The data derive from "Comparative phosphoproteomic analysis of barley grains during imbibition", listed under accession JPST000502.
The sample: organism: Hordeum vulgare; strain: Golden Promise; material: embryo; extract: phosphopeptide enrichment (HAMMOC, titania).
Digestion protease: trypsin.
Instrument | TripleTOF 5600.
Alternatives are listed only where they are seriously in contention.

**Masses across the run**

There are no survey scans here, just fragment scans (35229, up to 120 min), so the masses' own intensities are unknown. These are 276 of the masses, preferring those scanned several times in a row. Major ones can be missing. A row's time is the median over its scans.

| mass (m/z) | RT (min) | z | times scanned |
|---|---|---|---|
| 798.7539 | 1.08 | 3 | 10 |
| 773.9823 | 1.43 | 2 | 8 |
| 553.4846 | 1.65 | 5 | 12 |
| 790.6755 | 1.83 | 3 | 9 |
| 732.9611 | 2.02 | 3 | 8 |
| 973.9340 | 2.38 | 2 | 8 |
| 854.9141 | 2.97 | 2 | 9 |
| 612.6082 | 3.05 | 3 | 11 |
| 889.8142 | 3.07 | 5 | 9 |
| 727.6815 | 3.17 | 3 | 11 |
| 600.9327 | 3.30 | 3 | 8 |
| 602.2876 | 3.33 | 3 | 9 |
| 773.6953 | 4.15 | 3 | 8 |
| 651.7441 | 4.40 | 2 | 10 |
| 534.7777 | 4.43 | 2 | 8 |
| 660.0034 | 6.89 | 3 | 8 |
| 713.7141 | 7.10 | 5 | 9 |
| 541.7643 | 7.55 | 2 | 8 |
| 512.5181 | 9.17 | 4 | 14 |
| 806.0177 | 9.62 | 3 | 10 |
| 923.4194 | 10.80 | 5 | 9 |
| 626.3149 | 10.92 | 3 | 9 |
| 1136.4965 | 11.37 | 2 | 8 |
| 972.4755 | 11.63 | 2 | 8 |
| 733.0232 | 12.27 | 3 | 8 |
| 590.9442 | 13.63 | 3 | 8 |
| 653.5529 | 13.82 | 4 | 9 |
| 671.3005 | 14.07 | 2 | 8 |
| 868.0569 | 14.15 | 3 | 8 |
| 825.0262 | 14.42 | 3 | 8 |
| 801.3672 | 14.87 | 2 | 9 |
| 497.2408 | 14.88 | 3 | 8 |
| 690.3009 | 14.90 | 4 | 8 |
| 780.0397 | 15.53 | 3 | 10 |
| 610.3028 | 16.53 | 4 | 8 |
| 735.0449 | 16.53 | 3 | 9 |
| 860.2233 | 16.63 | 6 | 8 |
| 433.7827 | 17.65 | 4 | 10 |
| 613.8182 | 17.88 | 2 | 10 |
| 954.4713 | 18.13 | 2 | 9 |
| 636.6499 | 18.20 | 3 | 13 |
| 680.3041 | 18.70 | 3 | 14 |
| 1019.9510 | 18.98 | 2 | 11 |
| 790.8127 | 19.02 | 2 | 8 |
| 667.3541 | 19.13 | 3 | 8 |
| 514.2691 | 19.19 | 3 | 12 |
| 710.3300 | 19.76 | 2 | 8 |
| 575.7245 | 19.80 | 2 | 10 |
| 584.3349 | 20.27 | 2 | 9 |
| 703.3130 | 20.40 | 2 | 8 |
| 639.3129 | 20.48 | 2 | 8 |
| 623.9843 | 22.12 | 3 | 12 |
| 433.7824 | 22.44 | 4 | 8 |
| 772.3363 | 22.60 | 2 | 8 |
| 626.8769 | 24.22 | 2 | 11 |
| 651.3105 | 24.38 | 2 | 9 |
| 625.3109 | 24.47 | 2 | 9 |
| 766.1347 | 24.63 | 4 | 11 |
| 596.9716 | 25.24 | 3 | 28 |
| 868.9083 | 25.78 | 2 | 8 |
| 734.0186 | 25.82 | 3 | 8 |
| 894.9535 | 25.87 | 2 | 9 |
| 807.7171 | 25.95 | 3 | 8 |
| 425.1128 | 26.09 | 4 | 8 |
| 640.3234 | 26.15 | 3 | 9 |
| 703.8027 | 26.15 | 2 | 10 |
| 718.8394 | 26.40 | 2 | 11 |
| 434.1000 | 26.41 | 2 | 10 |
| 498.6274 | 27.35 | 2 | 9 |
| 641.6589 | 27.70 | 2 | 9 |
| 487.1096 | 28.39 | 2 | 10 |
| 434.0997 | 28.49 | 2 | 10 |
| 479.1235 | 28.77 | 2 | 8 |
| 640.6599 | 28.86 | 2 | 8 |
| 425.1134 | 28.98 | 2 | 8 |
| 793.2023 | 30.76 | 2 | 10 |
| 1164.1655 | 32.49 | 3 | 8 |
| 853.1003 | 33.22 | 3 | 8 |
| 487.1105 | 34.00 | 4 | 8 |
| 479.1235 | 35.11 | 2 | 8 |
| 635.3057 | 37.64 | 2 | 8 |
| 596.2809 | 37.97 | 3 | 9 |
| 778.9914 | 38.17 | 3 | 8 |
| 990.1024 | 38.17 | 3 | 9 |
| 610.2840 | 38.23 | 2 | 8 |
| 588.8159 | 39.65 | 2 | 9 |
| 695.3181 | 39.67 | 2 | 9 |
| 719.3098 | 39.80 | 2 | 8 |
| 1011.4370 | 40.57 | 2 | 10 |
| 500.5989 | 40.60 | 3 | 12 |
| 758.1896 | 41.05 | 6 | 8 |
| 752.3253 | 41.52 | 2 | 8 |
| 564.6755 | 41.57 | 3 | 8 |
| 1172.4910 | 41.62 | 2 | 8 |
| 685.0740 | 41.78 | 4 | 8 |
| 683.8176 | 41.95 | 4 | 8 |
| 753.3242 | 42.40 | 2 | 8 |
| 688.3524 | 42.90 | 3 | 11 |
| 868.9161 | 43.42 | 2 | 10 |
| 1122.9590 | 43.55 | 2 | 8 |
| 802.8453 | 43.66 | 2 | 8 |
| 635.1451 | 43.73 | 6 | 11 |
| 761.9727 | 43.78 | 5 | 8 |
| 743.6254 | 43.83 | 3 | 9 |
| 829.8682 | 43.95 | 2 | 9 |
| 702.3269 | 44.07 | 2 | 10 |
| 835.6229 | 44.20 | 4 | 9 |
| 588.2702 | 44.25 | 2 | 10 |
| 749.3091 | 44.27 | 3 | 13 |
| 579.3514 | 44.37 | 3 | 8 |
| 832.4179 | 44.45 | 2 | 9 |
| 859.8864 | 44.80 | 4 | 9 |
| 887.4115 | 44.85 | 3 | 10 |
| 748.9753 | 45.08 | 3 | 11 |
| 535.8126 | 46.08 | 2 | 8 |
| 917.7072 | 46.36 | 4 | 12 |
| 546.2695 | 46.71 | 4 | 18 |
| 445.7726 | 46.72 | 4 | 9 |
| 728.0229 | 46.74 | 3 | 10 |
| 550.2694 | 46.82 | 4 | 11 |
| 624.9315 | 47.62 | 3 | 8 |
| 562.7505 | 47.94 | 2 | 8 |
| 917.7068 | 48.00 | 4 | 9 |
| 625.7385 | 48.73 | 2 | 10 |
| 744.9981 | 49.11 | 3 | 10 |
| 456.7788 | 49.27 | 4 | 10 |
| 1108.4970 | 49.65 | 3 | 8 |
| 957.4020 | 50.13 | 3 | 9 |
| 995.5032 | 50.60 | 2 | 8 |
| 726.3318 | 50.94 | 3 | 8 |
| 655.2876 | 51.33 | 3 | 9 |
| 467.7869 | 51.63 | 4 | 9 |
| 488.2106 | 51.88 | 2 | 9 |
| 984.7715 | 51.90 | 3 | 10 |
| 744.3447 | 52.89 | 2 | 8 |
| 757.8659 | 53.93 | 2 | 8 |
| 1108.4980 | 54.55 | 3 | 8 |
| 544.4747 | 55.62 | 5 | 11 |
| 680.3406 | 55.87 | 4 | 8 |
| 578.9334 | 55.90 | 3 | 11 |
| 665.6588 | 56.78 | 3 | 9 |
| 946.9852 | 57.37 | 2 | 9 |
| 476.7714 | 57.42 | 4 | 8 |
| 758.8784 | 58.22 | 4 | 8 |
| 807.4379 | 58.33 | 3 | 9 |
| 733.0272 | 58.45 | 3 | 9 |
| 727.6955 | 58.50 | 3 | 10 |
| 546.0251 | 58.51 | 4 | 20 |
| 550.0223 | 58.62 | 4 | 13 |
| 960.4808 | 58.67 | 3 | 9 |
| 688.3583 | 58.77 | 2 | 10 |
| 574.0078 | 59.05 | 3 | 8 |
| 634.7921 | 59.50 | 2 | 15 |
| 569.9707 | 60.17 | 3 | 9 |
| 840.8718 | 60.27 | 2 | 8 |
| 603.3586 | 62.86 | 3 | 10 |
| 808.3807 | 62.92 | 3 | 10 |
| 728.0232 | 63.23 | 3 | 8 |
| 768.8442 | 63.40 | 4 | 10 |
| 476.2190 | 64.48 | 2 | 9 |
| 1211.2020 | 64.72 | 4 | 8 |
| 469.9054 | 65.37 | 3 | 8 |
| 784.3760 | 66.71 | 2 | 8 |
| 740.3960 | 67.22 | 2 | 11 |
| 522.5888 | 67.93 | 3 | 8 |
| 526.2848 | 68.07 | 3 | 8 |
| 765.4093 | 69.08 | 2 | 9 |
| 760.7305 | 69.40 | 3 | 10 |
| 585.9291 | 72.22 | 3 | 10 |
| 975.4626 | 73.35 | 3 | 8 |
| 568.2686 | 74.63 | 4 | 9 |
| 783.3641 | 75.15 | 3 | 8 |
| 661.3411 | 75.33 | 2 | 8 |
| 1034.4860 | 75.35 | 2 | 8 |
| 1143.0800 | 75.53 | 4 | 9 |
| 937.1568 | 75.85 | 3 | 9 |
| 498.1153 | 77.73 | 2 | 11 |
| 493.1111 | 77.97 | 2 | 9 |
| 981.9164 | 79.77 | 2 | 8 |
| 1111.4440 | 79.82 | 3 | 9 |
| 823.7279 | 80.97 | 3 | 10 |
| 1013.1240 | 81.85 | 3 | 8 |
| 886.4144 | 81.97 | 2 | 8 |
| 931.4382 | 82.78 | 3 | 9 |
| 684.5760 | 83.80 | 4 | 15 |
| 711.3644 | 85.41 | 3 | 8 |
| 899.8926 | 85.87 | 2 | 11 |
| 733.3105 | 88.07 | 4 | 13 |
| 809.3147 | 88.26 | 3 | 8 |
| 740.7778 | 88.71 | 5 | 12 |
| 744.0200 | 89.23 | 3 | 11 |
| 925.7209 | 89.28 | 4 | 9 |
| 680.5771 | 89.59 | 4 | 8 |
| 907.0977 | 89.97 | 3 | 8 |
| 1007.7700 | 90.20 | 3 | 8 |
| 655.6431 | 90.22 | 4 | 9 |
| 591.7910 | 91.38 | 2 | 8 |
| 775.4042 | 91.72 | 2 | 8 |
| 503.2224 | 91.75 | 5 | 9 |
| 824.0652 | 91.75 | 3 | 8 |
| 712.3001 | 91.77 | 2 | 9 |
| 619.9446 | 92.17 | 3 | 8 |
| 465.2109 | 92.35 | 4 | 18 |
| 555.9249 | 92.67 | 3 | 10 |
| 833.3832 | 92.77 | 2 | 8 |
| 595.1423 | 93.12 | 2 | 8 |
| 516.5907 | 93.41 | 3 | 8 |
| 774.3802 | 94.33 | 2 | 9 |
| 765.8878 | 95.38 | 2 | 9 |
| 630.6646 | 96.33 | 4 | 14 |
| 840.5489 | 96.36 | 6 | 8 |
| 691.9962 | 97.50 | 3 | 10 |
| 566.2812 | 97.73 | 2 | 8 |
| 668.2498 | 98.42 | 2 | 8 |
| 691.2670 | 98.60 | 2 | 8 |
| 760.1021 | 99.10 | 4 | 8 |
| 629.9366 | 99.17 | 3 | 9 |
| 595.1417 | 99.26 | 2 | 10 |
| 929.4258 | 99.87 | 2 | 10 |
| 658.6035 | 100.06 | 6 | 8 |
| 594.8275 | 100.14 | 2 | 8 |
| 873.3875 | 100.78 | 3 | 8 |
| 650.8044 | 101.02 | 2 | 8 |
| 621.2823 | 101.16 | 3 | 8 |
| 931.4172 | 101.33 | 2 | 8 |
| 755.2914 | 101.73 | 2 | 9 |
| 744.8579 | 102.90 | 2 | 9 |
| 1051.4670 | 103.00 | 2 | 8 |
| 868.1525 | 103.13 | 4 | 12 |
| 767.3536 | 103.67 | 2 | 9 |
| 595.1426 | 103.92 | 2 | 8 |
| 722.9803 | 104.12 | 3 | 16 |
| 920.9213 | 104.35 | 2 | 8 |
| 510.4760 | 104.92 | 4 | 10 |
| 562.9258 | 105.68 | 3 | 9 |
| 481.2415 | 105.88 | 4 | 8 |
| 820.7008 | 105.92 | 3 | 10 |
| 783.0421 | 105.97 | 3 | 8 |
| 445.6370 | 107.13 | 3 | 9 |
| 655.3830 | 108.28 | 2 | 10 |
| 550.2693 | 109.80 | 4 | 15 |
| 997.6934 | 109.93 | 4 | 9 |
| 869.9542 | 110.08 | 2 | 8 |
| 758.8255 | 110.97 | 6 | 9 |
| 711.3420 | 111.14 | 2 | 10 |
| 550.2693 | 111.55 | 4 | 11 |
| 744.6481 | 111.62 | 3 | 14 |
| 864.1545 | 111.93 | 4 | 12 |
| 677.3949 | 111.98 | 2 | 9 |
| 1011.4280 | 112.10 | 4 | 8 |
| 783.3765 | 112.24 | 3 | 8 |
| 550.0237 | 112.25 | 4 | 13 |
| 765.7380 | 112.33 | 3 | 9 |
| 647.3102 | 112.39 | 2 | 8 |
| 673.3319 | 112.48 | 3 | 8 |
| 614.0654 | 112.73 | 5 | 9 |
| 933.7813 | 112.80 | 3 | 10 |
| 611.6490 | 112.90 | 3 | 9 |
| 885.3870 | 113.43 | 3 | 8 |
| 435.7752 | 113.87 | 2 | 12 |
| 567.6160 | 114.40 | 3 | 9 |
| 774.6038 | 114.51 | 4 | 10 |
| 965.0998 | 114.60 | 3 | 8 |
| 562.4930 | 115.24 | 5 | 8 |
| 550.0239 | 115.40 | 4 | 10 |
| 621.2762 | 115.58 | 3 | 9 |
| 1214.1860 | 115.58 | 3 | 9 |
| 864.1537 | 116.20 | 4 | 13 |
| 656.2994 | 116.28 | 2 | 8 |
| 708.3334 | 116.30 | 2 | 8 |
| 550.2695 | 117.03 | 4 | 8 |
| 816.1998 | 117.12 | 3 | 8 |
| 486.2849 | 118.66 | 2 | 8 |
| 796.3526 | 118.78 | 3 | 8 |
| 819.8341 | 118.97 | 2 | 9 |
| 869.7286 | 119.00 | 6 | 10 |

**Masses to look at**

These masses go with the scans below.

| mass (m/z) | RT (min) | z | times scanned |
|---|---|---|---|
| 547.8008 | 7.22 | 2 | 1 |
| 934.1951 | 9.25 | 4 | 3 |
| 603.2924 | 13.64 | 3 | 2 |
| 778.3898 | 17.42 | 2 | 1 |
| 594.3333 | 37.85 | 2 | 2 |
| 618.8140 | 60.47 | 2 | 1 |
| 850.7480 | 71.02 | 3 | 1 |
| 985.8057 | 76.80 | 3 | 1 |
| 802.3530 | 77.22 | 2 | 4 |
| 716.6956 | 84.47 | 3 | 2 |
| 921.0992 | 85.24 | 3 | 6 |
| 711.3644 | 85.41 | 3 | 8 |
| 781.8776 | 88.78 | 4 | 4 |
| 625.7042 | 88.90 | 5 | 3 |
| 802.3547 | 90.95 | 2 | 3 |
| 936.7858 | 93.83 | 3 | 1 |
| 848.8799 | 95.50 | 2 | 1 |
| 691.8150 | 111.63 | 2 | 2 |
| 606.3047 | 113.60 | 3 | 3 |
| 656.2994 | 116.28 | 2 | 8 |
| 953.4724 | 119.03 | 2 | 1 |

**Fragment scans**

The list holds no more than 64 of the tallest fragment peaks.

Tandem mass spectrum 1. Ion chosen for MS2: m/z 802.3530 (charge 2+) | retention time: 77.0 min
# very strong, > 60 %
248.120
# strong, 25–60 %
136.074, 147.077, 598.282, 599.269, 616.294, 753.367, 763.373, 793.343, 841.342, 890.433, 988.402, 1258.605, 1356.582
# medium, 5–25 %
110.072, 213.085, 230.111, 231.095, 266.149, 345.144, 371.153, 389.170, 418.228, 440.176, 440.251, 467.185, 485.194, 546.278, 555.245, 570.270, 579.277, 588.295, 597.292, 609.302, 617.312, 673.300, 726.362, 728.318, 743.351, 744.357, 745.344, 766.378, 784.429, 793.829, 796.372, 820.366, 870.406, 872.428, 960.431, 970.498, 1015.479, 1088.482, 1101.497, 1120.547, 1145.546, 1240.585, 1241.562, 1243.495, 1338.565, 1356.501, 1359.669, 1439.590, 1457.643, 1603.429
Top candidate: SATENIFGS[Phospho]AQGLTQ (prob. 99%)
Interpreted peaks:
- 147.08: y1
- 248.12: y2
- 418.23: y4
- 546.28: y5
- 841.34: y8
- 988.40: y9
- 1101.50: y10
- 389.17: b4
- 616.29: b6
- 763.37: b7
- 1243.50: b12
- 1356.58: b13
- 1457.64: b14
- 230.11: y2-H2O
- 231.10: y2-NH3
- 890.43: y9-H3PO4
- 371.15: b4-H2O
- 485.19: b5-H2O
- 598.28: b6-H2O
- 599.27: b6-NH3
- 745.34: b7-H2O
- 960.43: b10-H3PO4
- 1088.48: b11-H3PO4
- 1258.61: b13-H3PO4
- 1338.57: b13-H2O
- 1359.67: b14-H3PO4
- 588.30: a6
- 753.37: prec-H3PO4++
- 793.34: prec-H2O++
- 793.83: prec-NH3++

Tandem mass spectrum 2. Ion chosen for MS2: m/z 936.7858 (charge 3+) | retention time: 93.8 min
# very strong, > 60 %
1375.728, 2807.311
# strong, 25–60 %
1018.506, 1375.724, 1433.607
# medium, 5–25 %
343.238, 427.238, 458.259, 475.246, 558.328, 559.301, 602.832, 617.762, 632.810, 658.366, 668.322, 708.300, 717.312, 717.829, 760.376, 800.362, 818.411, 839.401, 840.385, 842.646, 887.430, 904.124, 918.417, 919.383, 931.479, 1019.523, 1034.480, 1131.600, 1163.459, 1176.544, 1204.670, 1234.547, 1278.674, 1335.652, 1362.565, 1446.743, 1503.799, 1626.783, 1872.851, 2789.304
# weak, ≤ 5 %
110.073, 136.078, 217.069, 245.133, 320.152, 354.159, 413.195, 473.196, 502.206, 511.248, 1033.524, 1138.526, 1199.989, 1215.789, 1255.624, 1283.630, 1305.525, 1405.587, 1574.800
Top candidate: S[Phospho]QSQSPRSPGAAAGAPFLSIC[Carbamidomethyl]VTDPVK (prob. 55%); or SQSQS[Phospho]PRSPGAAAGAPFLSIC[Carbamidomethyl]VTDPVK (prob. 25%); or SQSQSPRS[Phospho]PGAAAGAPFLSIC[Carbamidomethyl]VTDPVK (prob. 10%); or SQS[Phospho]QSPRSPGAAAGAPFLSIC[Carbamidomethyl]VTDPVK (prob. 10%)
Interpreted peaks for the first candidate:
- 343.24: y3
- 458.26: y4
- 559.30: y5
- 658.37: y6
- 818.41: y7
- 931.48: y8
- 1018.51: y9
- 1131.60: y10
- 1278.67: y11
- 1375.73: y12
- 1446.74: y13
- 1503.80: y14
- 1574.80: y15
- 1163.46: b11
- 617.76: b12++
- 1305.53: b13
- 1362.57: b14
- 1433.61: b15
- 717.31: b15++
- 840.39: b8-H3PO4
- 632.81: b14-H3PO4++
- 1335.65: b15-H3PO4
- 668.32: b15-H3PO4++
- 708.30: b15-H2O++
- 904.12: prec-H3PO4+++
- 558.33: int PFLSI

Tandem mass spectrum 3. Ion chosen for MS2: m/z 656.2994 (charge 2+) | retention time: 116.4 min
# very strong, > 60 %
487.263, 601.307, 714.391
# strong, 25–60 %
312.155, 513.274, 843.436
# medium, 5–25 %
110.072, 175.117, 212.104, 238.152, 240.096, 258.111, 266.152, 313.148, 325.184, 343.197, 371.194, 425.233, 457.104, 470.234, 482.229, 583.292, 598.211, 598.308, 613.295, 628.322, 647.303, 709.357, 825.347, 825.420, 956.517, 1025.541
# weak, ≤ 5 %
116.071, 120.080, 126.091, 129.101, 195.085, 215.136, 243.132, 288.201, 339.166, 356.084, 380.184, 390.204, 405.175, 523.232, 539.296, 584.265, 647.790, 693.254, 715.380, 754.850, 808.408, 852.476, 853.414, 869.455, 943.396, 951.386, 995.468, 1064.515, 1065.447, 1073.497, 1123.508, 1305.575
Top candidate: STS[Phospho]LELNPNTR (prob. 99%)
Interpreted peaks:
- 175.12: y1
- 390.20: y3
- 487.26: y4
- 601.31: y5
- 714.39: y6
- 843.44: y7
- 956.52: y8
- 1123.51: y9
- 356.08: b3
- 598.21: b5
- 825.35: b7
- 470.23: y4-NH3
- 583.29: y5-H2O
- 825.42: y7-H2O
- 1025.54: y9-H3PO4
- 513.27: y9-H3PO4++
- 258.11: b3-H3PO4
- 371.19: b4-H3PO4
- 647.30: prec-H2O++
- 647.79: prec-NH3++
- 212.10: int NP
- 243.13: int LE
- 313.15: int PNT

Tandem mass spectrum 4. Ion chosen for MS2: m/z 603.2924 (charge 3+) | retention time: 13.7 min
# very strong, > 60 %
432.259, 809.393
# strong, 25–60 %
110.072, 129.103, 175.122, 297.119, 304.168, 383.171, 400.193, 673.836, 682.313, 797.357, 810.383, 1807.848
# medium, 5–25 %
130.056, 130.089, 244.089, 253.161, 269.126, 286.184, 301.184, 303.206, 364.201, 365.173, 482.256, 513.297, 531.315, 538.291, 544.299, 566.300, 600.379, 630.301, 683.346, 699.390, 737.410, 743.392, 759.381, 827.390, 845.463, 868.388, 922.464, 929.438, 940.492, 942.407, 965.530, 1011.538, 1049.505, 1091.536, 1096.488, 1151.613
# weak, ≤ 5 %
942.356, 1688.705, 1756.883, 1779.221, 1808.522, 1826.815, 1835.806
Top candidate: EGQLRQDLADC[Trioxidation]VERK (prob. 85%); or anything else (prob. 15%)
Interpreted peaks:
- 432.26: y3
- 531.32: y4
- 682.31: y5
- 797.36: y6
- 868.39: y7
- 1096.49: y9
- 827.39: b7
- 940.49: b8
- 1011.54: b9
- 129.10: y1-H2O
- 130.09: y1-NH3
- 286.18: y2-NH3
- 297.12: b3-H2O
- 566.30: b5-H2O
- 809.39: b7-H2O
- 810.38: b7-NH3
- 922.46: b8-H2O
- 400.19: int RQD

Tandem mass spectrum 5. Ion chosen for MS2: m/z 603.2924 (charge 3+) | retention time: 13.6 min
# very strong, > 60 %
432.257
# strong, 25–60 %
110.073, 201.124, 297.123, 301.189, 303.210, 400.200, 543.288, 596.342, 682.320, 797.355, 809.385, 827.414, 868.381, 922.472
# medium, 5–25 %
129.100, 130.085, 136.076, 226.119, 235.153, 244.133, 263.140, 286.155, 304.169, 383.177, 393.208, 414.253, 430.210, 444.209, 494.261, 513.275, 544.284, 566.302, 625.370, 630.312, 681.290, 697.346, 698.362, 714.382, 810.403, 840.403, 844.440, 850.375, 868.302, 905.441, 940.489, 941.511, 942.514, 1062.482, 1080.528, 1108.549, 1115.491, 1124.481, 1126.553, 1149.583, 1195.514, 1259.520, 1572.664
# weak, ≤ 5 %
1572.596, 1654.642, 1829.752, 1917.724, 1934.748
Top candidate: EGQLRQDLADC[Trioxidation]VERK (prob. 40%); or anything else (prob. 60%)
Interpreted peaks:
- 303.21: y2
- 432.26: y3
- 682.32: y5
- 797.36: y6
- 868.38: y7
- 827.41: b7
- 940.49: b8
- 1126.55: b10
- 130.09: y1-NH3
- 414.25: y3-H2O
- 850.38: y7-H2O
- 297.12: b3-H2O
- 566.30: b5-H2O
- 809.39: b7-H2O
- 922.47: b8-H2O
- 1108.55: b10-H2O
- 1259.52: b11-H2O

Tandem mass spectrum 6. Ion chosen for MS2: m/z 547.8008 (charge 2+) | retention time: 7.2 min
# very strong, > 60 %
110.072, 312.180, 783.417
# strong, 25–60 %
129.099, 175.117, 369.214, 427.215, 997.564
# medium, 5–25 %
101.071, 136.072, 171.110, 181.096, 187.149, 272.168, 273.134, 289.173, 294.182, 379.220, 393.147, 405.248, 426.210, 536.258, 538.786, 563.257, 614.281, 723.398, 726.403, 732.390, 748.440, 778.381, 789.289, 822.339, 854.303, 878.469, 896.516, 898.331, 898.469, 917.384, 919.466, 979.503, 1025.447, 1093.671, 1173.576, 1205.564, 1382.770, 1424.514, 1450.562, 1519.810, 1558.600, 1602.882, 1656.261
Top candidate: PTIGISVDHR (prob. 40%); or anything else (prob. 60%)
Interpreted peaks:
- 175.12: y1
- 312.18: y2
- 726.40: y6
- 369.21: b4
- 783.42: b8
- 878.47: y8-H2O
- 181.10: b2-H2O
- 294.18: b3-H2O
- 171.11: a2
- 538.79: prec-H2O++
- 110.07: immonium H

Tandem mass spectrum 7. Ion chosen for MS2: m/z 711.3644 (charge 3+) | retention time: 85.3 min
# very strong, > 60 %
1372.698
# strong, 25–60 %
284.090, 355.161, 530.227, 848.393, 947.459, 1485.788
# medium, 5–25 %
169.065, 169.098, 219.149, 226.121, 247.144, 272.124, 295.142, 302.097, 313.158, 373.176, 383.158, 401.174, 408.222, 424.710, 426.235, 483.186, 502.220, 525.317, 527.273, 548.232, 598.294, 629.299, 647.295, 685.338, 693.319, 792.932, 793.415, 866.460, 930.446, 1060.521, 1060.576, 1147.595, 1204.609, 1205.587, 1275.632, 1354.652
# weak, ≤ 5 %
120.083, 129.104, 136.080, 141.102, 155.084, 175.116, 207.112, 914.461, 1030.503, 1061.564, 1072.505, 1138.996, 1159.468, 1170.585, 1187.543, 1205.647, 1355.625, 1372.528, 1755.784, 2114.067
Top candidate: EGDVFVIPAGSIVYSANTHR (prob. 99%)
Interpreted peaks:
- 175.12: y1
- 527.27: y4
- 598.29: y5
- 685.34: y6
- 848.39: y7
- 424.71: y7++
- 947.46: y8
- 1147.60: y10
- 1204.61: y11
- 1275.63: y12
- 1372.70: y13
- 1485.79: y14
- 792.93: y15++
- 866.46: y16++
- 302.10: b3
- 401.17: b4
- 548.23: b5
- 647.30: b6
- 930.45: y8-NH3
- 284.09: b3-H2O
- 383.16: b4-H2O
- 530.23: b5-H2O
- 629.30: b6-H2O
- 141.10: int PA-CO
- 169.10: int PA
- 219.15: int VF-CO
- 247.14: int VF
- 272.12: int GDV
- 426.24: int PAGSI
- 120.08: immonium F

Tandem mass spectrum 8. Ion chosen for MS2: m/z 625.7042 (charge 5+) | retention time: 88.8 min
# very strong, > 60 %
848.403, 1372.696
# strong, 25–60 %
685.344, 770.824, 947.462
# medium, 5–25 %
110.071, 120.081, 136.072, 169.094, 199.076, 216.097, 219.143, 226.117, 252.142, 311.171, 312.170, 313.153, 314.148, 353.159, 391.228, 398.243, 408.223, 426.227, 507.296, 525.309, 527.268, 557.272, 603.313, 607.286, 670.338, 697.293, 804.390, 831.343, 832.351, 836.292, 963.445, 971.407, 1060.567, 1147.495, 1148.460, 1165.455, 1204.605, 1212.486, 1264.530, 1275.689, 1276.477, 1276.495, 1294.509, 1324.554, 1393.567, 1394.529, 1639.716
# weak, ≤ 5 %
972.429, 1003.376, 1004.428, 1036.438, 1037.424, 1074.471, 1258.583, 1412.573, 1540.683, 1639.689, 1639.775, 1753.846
Top candidate: ESLC[Glutathione]VREGDVFVIPAGSIVYSANTHR (prob. 30%); or anything else (prob. 70%)
Interpreted peaks:
- 527.27: y4
- 685.34: y6
- 848.40: y7
- 947.46: y8
- 1060.57: y9
- 1204.61: y11
- 1372.70: y13
- 1294.51: b9
- 1393.57: b10
- 697.29: b10++
- 770.82: b11++
- 1639.72: b12
- 1276.50: b9-H2O
- 216.10: int NT
- 226.12: int PAG
- 313.15: int PAGS
- 353.16: int NTH
- 110.07: immonium H
- 120.08: immonium F

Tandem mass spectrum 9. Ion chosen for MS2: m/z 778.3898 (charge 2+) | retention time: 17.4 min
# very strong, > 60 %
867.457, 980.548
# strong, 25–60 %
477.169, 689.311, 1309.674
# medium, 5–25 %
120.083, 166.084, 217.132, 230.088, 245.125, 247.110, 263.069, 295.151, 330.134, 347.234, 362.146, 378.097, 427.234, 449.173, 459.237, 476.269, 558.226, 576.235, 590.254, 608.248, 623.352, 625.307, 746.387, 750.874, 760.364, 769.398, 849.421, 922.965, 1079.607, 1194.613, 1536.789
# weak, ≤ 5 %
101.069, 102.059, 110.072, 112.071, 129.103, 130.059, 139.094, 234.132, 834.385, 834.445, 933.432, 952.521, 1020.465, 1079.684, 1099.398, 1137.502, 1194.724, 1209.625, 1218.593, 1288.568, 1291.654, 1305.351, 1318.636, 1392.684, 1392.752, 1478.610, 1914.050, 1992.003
Top candidate: VM[Oxidation]DDVLPFFESLK (prob. 99%)
Interpreted peaks:
- 347.23: y3
- 476.27: y4
- 867.46: y7
- 980.55: y8
- 1079.61: y9
- 1309.67: y11
- 247.11: b2
- 477.17: b4
- 576.24: b5
- 689.31: b6
- 933.43: b8
- 129.10: y1-H2O
- 459.24: y4-NH3
- 1291.65: y11-H2O
- 558.23: b5-H2O
- 746.39: prec-CH4SO++
- 769.40: prec-H2O++
- 263.07: int M[Oxidation]D
- 378.10: int M[Oxidation]DD
- 120.08: immonium F

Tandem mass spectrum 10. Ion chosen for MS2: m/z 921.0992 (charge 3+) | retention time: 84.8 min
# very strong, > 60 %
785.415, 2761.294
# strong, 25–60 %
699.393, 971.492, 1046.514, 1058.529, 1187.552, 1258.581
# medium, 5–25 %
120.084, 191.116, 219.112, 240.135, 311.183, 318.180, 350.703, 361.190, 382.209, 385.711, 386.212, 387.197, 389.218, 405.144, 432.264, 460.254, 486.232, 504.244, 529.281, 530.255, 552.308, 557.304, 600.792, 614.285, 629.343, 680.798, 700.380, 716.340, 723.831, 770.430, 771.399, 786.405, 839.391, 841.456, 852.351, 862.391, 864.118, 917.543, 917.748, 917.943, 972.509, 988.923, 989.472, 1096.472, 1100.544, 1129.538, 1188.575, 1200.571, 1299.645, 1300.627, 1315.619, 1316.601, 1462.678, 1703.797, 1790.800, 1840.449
Top candidate: KTT[Phospho]PPPVAGEAAVM[Oxidation]GAESWPALEEAR (prob. 65%); or KT[Phospho]TPPPVAGEAAVM[Oxidation]GAESWPALEEAR (prob. 20%)
Interpreted peaks for the first candidate:
- 504.24: y4
- 785.42: y7
- 971.49: y8
- 1058.53: y9
- 1187.55: y10
- 1315.62: y12
- 1462.68: y13
- 1129.54: b11
- 1200.57: b12
- 600.79: b12++
- 1299.65: b13
- 723.83: b14++
- 1703.80: b17
- 1790.80: b18
- 1258.58: b24++
- 486.23: y4-H2O
- 2761.29: prec
- 405.14: int M[Oxidation]GAE

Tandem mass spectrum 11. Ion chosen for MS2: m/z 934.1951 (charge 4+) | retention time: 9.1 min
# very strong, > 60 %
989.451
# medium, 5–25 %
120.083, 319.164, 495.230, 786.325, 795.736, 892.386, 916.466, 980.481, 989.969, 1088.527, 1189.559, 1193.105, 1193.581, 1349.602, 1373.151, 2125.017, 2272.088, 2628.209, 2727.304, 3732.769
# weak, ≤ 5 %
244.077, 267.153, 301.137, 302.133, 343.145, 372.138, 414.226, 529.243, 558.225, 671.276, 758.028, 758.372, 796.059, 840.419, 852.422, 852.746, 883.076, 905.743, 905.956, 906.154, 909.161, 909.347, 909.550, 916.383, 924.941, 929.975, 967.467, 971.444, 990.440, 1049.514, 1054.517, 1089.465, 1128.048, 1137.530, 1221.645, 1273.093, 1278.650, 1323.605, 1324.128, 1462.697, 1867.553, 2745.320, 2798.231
Top candidate: HTKPGILSMANAGPNTN[Deamidated]GSQFFIC[Carbamidomethyl]TVPC[Carbamidomethyl]NWLDGK (prob. 65%); or HTKPGILSMANAGPN[Deamidated]TNGSQFFIC[Carbamidomethyl]TVPC[Carbamidomethyl]NWLDGK (prob. 10%); or HTKPGILSMANAGPNTNGSQ[Deamidated]FFIC[Carbamidomethyl]TVPC[Carbamidomethyl]NWLDGK (prob. 10%)
Interpreted peaks for the first candidate:
- 319.16: y3
- 892.39: y7
- 989.45: y8
- 495.23: y8++
- 1088.53: y9
- 1189.56: y10
- 1349.60: y11
- 1462.70: y12
- 1221.65: b12
- 1278.65: b13
- 2125.02: b21
- 2272.09: b22
- 758.03: b22+++
- 1193.11: b23++
- 795.74: b23+++
- 1273.09: b24++
- 1323.61: b25++
- 2745.32: b26
- 1373.15: b26++
- 302.13: y3-NH3
- 971.44: y8-H2O
- 980.48: b20-H2O++
- 1054.52: b21-NH3++
- 1128.05: b22-NH3++
- 2628.21: b25-H2O
- 2727.30: b26-H2O
- 529.24: int NWLD
- 786.33: int PC[Carbamidomethyl]NWLD
- 120.08: immonium F

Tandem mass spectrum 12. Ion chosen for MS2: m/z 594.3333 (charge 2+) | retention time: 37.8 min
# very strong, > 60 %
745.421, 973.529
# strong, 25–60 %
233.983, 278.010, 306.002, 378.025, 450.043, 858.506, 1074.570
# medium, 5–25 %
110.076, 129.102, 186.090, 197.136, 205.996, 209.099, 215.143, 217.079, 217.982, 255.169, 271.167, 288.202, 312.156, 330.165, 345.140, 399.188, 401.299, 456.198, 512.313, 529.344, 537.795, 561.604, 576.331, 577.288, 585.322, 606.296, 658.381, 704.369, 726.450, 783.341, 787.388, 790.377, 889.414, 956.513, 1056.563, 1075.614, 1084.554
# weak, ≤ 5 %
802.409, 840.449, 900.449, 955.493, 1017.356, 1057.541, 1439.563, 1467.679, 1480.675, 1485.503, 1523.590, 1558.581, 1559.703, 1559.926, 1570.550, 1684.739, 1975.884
Top candidate: ITDISEQILR (prob. 99%)
Interpreted peaks:
- 288.20: y2
- 529.34: y4
- 658.38: y5
- 745.42: y6
- 858.51: y7
- 973.53: y8
- 1074.57: y9
- 537.80: y9++
- 215.14: b2
- 330.17: b3
- 787.39: b7
- 512.31: y4-NH3
- 956.51: y8-NH3
- 1056.56: y9-H2O
- 1057.54: y9-NH3
- 312.16: b3-H2O
- 585.32: prec-H2O++
- 345.14: int SEQ

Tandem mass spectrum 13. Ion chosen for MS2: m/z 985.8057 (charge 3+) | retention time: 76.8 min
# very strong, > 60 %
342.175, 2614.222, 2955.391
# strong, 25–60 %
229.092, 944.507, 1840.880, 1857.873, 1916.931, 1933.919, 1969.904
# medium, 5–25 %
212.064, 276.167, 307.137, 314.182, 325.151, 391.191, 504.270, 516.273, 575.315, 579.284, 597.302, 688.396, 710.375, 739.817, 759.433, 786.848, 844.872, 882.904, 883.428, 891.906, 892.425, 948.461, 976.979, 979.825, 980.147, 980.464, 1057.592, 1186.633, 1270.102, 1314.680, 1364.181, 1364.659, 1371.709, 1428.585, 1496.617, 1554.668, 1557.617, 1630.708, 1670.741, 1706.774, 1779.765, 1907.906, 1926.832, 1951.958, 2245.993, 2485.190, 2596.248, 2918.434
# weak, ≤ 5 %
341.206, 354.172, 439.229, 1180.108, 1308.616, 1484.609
Top candidate: NNLPSAIFTAFC[Glutathione]GGAEIGQAIALDTR (prob. 85%); or anything else (prob. 15%)
Interpreted peaks:
- 276.17: y2
- 391.19: y3
- 504.27: y4
- 575.32: y5
- 688.40: y6
- 759.43: y7
- 944.51: y9
- 1057.59: y10
- 1186.63: y11
- 1314.68: y13
- 1371.71: y14
- 1779.77: y15
- 1926.83: y16
- 2245.99: y19
- 2614.22: y23
- 1364.18: y24++
- 229.09: b2
- 342.18: b3
- 439.23: b4
- 597.30: b6
- 710.38: b7
- 2596.25: y23-H2O
- 212.06: b2-NH3
- 325.15: b3-NH3
- 579.28: b6-H2O
- 314.18: a3
- 980.15: prec-NH3+++
- 2955.39: prec

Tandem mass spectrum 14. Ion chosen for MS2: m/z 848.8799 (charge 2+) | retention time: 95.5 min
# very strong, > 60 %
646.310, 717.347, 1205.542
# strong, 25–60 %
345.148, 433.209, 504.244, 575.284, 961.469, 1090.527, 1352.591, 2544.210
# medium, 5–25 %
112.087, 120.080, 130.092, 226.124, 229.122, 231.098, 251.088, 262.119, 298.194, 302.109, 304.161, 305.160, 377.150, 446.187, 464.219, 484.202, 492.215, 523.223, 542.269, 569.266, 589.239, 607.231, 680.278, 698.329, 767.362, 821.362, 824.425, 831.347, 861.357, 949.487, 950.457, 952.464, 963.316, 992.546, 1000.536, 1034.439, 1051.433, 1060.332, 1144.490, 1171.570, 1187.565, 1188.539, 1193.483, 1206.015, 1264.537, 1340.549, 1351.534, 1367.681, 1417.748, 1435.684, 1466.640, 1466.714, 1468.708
Top candidate: TENFDELMAAAAEER (prob. 99%)
Interpreted peaks:
- 304.16: y2
- 433.21: y3
- 504.24: y4
- 575.28: y5
- 646.31: y6
- 717.35: y7
- 961.47: y9
- 1090.53: y10
- 1205.54: y11
- 1352.59: y12
- 1466.64: y13
- 231.10: b2
- 492.22: b4
- 607.23: b5
- 1051.43: b9
- 1264.54: b12
- 1188.54: y11-NH3
- 831.35: b7-H2O
- 262.12: int NF
- 112.09: immonium R-NH3
- 120.08: immonium F

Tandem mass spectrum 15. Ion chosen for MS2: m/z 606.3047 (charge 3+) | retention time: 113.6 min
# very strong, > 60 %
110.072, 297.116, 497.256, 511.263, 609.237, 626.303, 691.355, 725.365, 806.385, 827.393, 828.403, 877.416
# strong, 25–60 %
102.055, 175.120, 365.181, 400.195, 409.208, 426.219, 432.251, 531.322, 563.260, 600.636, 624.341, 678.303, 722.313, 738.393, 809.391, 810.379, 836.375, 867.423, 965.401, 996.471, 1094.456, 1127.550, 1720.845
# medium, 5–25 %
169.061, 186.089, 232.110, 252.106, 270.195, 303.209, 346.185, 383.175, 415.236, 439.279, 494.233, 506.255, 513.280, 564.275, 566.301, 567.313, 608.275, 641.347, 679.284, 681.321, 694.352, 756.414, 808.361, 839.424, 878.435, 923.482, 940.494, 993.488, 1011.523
Relative to scan 4, the neutral mass is about 9.04 Da heavier. The peaks in common include scan 4's b7, b8, b9, y3 and y4. Shifted by that mass: that scan's y5 to 691.36, y6 to 806.39, y7 to 877.42.
Top candidate: EGQLRQDLADC[Carbamidomethyl]VERK (prob. 99%)
Interpreted peaks:
- 303.21: y2
- 432.25: y3
- 531.32: y4
- 691.36: y5
- 346.19: y5++
- 806.39: y6
- 877.42: y7
- 827.39: b7
- 940.49: b8
- 1011.52: b9
- 506.26: b9++
- 415.24: y3-NH3
- 169.06: b2-H2O
- 297.12: b3-H2O
- 566.30: b5-H2O
- 694.35: b6-H2O
- 809.39: b7-H2O
- 810.38: b7-NH3
- 497.26: b9-H2O++
- 102.06: a1
- 600.64: prec-NH3+++
- 400.20: int RQD

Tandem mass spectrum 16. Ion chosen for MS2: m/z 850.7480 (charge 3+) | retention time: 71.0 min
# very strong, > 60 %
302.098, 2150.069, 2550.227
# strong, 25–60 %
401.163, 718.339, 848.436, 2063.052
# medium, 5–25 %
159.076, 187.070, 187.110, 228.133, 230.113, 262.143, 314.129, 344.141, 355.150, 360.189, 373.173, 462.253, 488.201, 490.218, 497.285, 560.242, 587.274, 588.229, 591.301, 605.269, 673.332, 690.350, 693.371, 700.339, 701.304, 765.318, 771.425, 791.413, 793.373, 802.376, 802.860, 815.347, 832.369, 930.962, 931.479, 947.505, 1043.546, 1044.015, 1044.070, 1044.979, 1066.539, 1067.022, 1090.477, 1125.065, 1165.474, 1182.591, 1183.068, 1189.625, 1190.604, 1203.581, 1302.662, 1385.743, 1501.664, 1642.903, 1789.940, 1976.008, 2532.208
Top candidate: DADVSSDAM[Oxidation]TRPVELVGTVESIDK (prob. 99%)
Interpreted peaks:
- 262.14: y2
- 462.25: y4
- 591.30: y5
- 791.41: y7
- 848.44: y8
- 947.51: y9
- 1189.63: y11
- 1385.74: y13
- 693.37: y13++
- 771.43: y14++
- 1642.90: y15
- 1789.94: y16
- 1976.01: y18
- 2063.05: y19
- 2150.07: y20
- 1125.07: y21++
- 1182.59: y22++
- 187.07: b2
- 302.10: b3
- 401.16: b4
- 488.20: b5
- 1165.47: b11
- 802.38: b15++
- 1044.98: b20++
- 673.33: y6-NH3
- 1043.55: y10-NH3
- 1066.54: y20-H2O++
- 1067.02: y20-NH3++
- 793.37: b15-H2O++
- 159.08: a2
- 373.17: a4
- 2550.23: prec
- 187.11: int VS

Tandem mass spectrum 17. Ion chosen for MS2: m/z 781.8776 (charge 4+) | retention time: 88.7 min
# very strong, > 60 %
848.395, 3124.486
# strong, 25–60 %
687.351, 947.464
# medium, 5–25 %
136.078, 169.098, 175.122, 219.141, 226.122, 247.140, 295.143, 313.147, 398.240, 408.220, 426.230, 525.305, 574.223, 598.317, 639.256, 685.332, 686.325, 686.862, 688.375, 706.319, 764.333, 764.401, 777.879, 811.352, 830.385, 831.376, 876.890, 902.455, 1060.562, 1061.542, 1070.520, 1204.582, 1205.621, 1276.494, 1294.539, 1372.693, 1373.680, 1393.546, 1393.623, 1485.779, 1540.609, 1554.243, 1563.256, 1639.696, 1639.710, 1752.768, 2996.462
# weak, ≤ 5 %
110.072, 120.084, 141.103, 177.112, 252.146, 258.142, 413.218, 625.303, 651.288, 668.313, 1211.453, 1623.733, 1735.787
Top candidate: ESLC[Glutathione]VREGDVFVIPAGSIVYSANTHR (prob. 35%); or anything else (prob. 65%)
Interpreted peaks:
- 175.12: y1
- 413.22: y3
- 598.32: y5
- 685.33: y6
- 848.40: y7
- 947.46: y8
- 1060.56: y9
- 1372.69: y13
- 686.86: y13++
- 1485.78: y14
- 1393.55: b10
- 1639.71: b12
- 1752.77: b13
- 876.89: b13++
- 668.31: y6-NH3
- 830.39: y7-H2O
- 831.38: y7-NH3
- 1276.49: b9-H2O
- 811.35: b12-H2O++
- 1735.79: b13-NH3
- 3124.49: prec
- 141.10: int PA-CO
- 169.10: int PA
- 258.14: int GSI
- 313.15: int PAGS
- 426.23: int PAGSI
- 525.31: int PAGSIV
- 110.07: immonium H
- 120.08: immonium F
- 136.08: immonium Y

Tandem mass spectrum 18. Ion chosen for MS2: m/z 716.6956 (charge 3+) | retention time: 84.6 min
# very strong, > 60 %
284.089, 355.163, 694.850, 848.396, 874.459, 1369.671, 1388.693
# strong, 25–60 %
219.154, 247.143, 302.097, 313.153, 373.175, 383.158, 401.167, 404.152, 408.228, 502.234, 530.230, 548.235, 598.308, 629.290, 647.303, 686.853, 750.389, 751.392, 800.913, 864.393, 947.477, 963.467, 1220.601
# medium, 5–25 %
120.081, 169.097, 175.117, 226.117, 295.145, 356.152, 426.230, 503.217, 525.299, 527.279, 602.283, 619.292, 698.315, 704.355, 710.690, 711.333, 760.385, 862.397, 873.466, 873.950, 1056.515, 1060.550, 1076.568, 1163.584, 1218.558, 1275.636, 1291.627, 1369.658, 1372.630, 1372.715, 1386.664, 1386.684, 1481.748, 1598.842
Top candidate: no reliable match

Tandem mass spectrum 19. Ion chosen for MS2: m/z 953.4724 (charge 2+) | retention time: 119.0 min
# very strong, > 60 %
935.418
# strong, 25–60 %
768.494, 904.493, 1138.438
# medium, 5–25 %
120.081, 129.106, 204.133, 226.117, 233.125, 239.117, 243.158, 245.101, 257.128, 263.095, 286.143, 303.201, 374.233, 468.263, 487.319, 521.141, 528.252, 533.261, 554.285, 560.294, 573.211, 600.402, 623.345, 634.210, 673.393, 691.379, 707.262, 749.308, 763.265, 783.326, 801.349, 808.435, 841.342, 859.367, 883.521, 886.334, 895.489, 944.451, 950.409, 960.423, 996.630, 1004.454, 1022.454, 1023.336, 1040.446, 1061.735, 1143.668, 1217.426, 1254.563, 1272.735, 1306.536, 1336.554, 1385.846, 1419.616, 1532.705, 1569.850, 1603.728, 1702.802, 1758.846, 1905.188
Top candidate: HTS[Phospho]DIEFIDPAILAVGK (prob. 98%)
Interpreted peaks:
- 204.13: y2
- 303.20: y3
- 374.23: y4
- 487.32: y5
- 600.40: y6
- 768.49: y8
- 883.52: y9
- 1143.67: y11
- 1272.74: y12
- 239.12: b2
- 521.14: b4
- 763.27: b6
- 1138.44: b9
- 1306.54: b11
- 1419.62: b12
- 1532.71: b13
- 1603.73: b14
- 1702.80: b15
- 1569.85: y15-H3PO4
- 904.49: prec-H3PO4++
- 944.45: prec-H2O++
- 120.08: immonium F

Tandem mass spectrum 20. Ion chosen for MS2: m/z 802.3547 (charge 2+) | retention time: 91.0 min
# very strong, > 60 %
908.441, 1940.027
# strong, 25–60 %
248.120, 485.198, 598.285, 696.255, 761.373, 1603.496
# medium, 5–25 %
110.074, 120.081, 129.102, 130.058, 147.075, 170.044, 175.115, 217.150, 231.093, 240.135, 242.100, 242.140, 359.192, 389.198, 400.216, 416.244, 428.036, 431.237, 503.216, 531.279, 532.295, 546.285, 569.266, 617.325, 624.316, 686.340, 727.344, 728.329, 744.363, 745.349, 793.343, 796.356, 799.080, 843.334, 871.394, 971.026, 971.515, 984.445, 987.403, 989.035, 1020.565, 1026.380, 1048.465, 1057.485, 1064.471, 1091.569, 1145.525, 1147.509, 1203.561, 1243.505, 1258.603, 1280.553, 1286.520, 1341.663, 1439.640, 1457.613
The same precursor as scan 1, but 14 min later. A modification may sit on another residue here, which would move the fragments between the two sites. The peaks in common include that scan's b12, b14, y1, y2 and y5.
Top candidate: S[Phospho]ATENIFGSAQGLTQ (prob. 70%); or SAT[Phospho]ENIFGSAQGLTQ (prob. 25%)
Interpreted peaks for the first candidate:
- 147.08: y1
- 248.12: y2
- 546.29: y5
- 617.33: y6
- 761.37: y8
- 908.44: y9
- 696.26: b6
- 843.33: b7
- 1243.51: b12
- 1457.61: b14
- 231.09: y2-NH3
- 400.22: y4-H2O
- 686.34: y7-H2O
- 744.36: y8-NH3
- 485.20: b5-H3PO4
- 598.29: b6-H3PO4
- 745.35: b7-H3PO4
- 1145.53: b12-H3PO4
- 1258.60: b13-H3PO4
- 1439.64: b14-H2O
- 793.34: prec-H2O++
- 120.08: immonium F

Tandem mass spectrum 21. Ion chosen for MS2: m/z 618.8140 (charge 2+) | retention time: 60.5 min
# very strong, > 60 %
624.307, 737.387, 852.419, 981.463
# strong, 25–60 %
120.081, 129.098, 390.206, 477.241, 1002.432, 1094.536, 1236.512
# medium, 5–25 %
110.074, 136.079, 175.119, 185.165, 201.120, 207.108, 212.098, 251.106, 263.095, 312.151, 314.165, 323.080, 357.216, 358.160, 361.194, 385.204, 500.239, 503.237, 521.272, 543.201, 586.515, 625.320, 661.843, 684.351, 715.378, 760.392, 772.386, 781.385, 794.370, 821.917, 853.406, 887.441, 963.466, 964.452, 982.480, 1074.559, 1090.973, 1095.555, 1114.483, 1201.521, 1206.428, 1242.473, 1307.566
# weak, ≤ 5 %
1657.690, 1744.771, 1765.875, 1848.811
Top candidate: AALEDIFSSQR (prob. 99%)
Interpreted peaks:
- 175.12: y1
- 390.21: y3
- 477.24: y4
- 624.31: y5
- 737.39: y6
- 852.42: y7
- 981.46: y8
- 1094.54: y9
- 385.20: b4
- 500.24: b5
- 760.39: b7
- 963.47: y8-H2O
- 964.45: y8-NH3
- 358.16: int LED
- 120.08: immonium F

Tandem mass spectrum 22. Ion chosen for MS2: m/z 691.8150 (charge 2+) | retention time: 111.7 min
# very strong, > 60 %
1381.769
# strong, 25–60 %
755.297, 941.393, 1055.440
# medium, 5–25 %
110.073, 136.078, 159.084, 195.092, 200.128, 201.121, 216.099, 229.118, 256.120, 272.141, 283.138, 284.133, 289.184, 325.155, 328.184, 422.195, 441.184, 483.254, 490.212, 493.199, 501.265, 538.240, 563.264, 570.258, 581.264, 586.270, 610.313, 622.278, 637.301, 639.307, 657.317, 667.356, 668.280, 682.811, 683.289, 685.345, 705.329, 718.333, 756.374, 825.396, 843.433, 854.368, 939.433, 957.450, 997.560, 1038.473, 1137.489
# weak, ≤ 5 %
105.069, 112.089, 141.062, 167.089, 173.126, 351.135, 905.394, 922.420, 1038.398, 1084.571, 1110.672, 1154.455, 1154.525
Top candidate: DLVNSVSS[Phospho]PDAAK (prob. 75%); or DLVNSVS[Phospho]SPDAAK (prob. 20%)
Interpreted peaks for the first candidate:
- 289.18: y3
- 501.27: y5
- 755.30: y7
- 854.37: y8
- 941.39: y9
- 1055.44: y10
- 1154.53: y11
- 229.12: b2
- 328.18: b3
- 483.25: y5-H2O
- 657.32: y7-H3PO4
- 756.37: y8-H3PO4
- 843.43: y9-H3PO4
- 957.45: y10-H3PO4
- 1038.40: y10-NH3
- 1137.49: y11-NH3
- 610.31: b6-H2O
- 201.12: a2
- 682.81: prec-H2O++
- 683.29: prec-NH3++

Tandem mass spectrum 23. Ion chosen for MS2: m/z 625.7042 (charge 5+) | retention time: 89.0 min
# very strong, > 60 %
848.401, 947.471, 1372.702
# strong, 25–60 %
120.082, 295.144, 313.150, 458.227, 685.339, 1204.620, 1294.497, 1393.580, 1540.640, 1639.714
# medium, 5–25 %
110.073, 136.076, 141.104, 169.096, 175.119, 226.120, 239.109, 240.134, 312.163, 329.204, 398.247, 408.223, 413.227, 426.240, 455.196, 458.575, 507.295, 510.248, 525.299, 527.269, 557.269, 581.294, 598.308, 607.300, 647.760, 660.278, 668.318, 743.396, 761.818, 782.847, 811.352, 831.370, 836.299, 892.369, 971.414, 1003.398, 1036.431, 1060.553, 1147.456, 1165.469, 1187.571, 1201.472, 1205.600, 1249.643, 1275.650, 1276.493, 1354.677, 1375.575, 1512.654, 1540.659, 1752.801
Relative to scan 7, this peptide measures about 992.41 Da heavier. Recurring here: that scan's y4, y5, y6, y7, y8, y11, y12 and y13. Moved by the same mass: that scan's b3 to 1294.50 (b9 here), b4 to 1393.58 (b10 here), b5 to 1540.64 (b11 here), b6 to 1639.71 (b12 here).
Top candidate: ESLC[Glutathione]VREGDVFVIPAGSIVYSANTHR (prob. 80%); or anything else (prob. 20%)
Interpreted peaks:
- 175.12: y1
- 413.23: y3
- 527.27: y4
- 598.31: y5
- 685.34: y6
- 848.40: y7
- 947.47: y8
- 1060.55: y9
- 1204.62: y11
- 1275.65: y12
- 1372.70: y13
- 743.40: y14++
- 1294.50: b9
- 647.76: b9++
- 1393.58: b10
- 1540.64: b11
- 1639.71: b12
- 1752.80: b13
- 510.25: y4-NH3
- 668.32: y6-NH3
- 831.37: y7-NH3
- 1187.57: y11-NH3
- 1354.68: y13-H2O
- 1276.49: b9-H2O
- 1375.58: b10-H2O
- 761.82: b11-H2O++
- 811.35: b12-H2O++
- 1512.65: a11
- 141.10: int PA-CO
- 169.10: int PA
- 226.12: int PAG
- 313.15: int PAGS
- 110.07: immonium H
- 120.08: immonium F
- 136.08: immonium Y

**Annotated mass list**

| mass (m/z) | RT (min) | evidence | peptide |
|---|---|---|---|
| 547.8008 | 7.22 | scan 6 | PTIGISVDHR (only a guess) |
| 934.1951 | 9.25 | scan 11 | HTKPGILSMANAGPNTN[Deamidated]GSQFFIC[Carbamidomethyl]TVPC[Carbamidomethyl]NWLDGK (site uncertain) |
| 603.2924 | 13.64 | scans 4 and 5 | EGQLRQDLADC[Trioxidation]VERK |
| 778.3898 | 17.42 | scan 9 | VM[Oxidation]DDVLPFFESLK |
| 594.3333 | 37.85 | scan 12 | ITDISEQILR |
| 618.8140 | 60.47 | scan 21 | AALEDIFSSQR |
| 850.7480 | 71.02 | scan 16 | DADVSSDAM[Oxidation]TRPVELVGTVESIDK |
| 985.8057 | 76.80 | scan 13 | NNLPSAIFTAFC[Glutathione]GGAEIGQAIALDTR |
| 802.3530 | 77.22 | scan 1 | SATENIFGS[Phospho]AQGLTQ |
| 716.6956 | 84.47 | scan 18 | unknown |
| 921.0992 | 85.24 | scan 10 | KTT[Phospho]PPPVAGEAAVM[Oxidation]GAESWPALEEAR (site uncertain) |
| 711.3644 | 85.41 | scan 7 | EGDVFVIPAGSIVYSANTHR |
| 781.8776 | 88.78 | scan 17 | ESLC[Glutathione]VREGDVFVIPAGSIVYSANTHR (only a guess) |
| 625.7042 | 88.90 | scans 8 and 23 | ESLC[Glutathione]VREGDVFVIPAGSIVYSANTHR (uncertain) |
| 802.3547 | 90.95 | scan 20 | S[Phospho]ATENIFGSAQGLTQ (site uncertain) |
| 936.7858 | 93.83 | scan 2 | S[Phospho]QSQSPRSPGAAAGAPFLSIC[Carbamidomethyl]VTDPVK (site uncertain) |
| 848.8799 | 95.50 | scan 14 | TENFDELMAAAAEER |
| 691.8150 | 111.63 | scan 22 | DLVNSVSS[Phospho]PDAAK (site uncertain) |
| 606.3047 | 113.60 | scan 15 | EGQLRQDLADC[Carbamidomethyl]VERK |
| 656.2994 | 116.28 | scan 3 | STS[Phospho]LELNPNTR |
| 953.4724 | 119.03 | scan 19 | HTS[Phospho]DIEFIDPAILAVGK |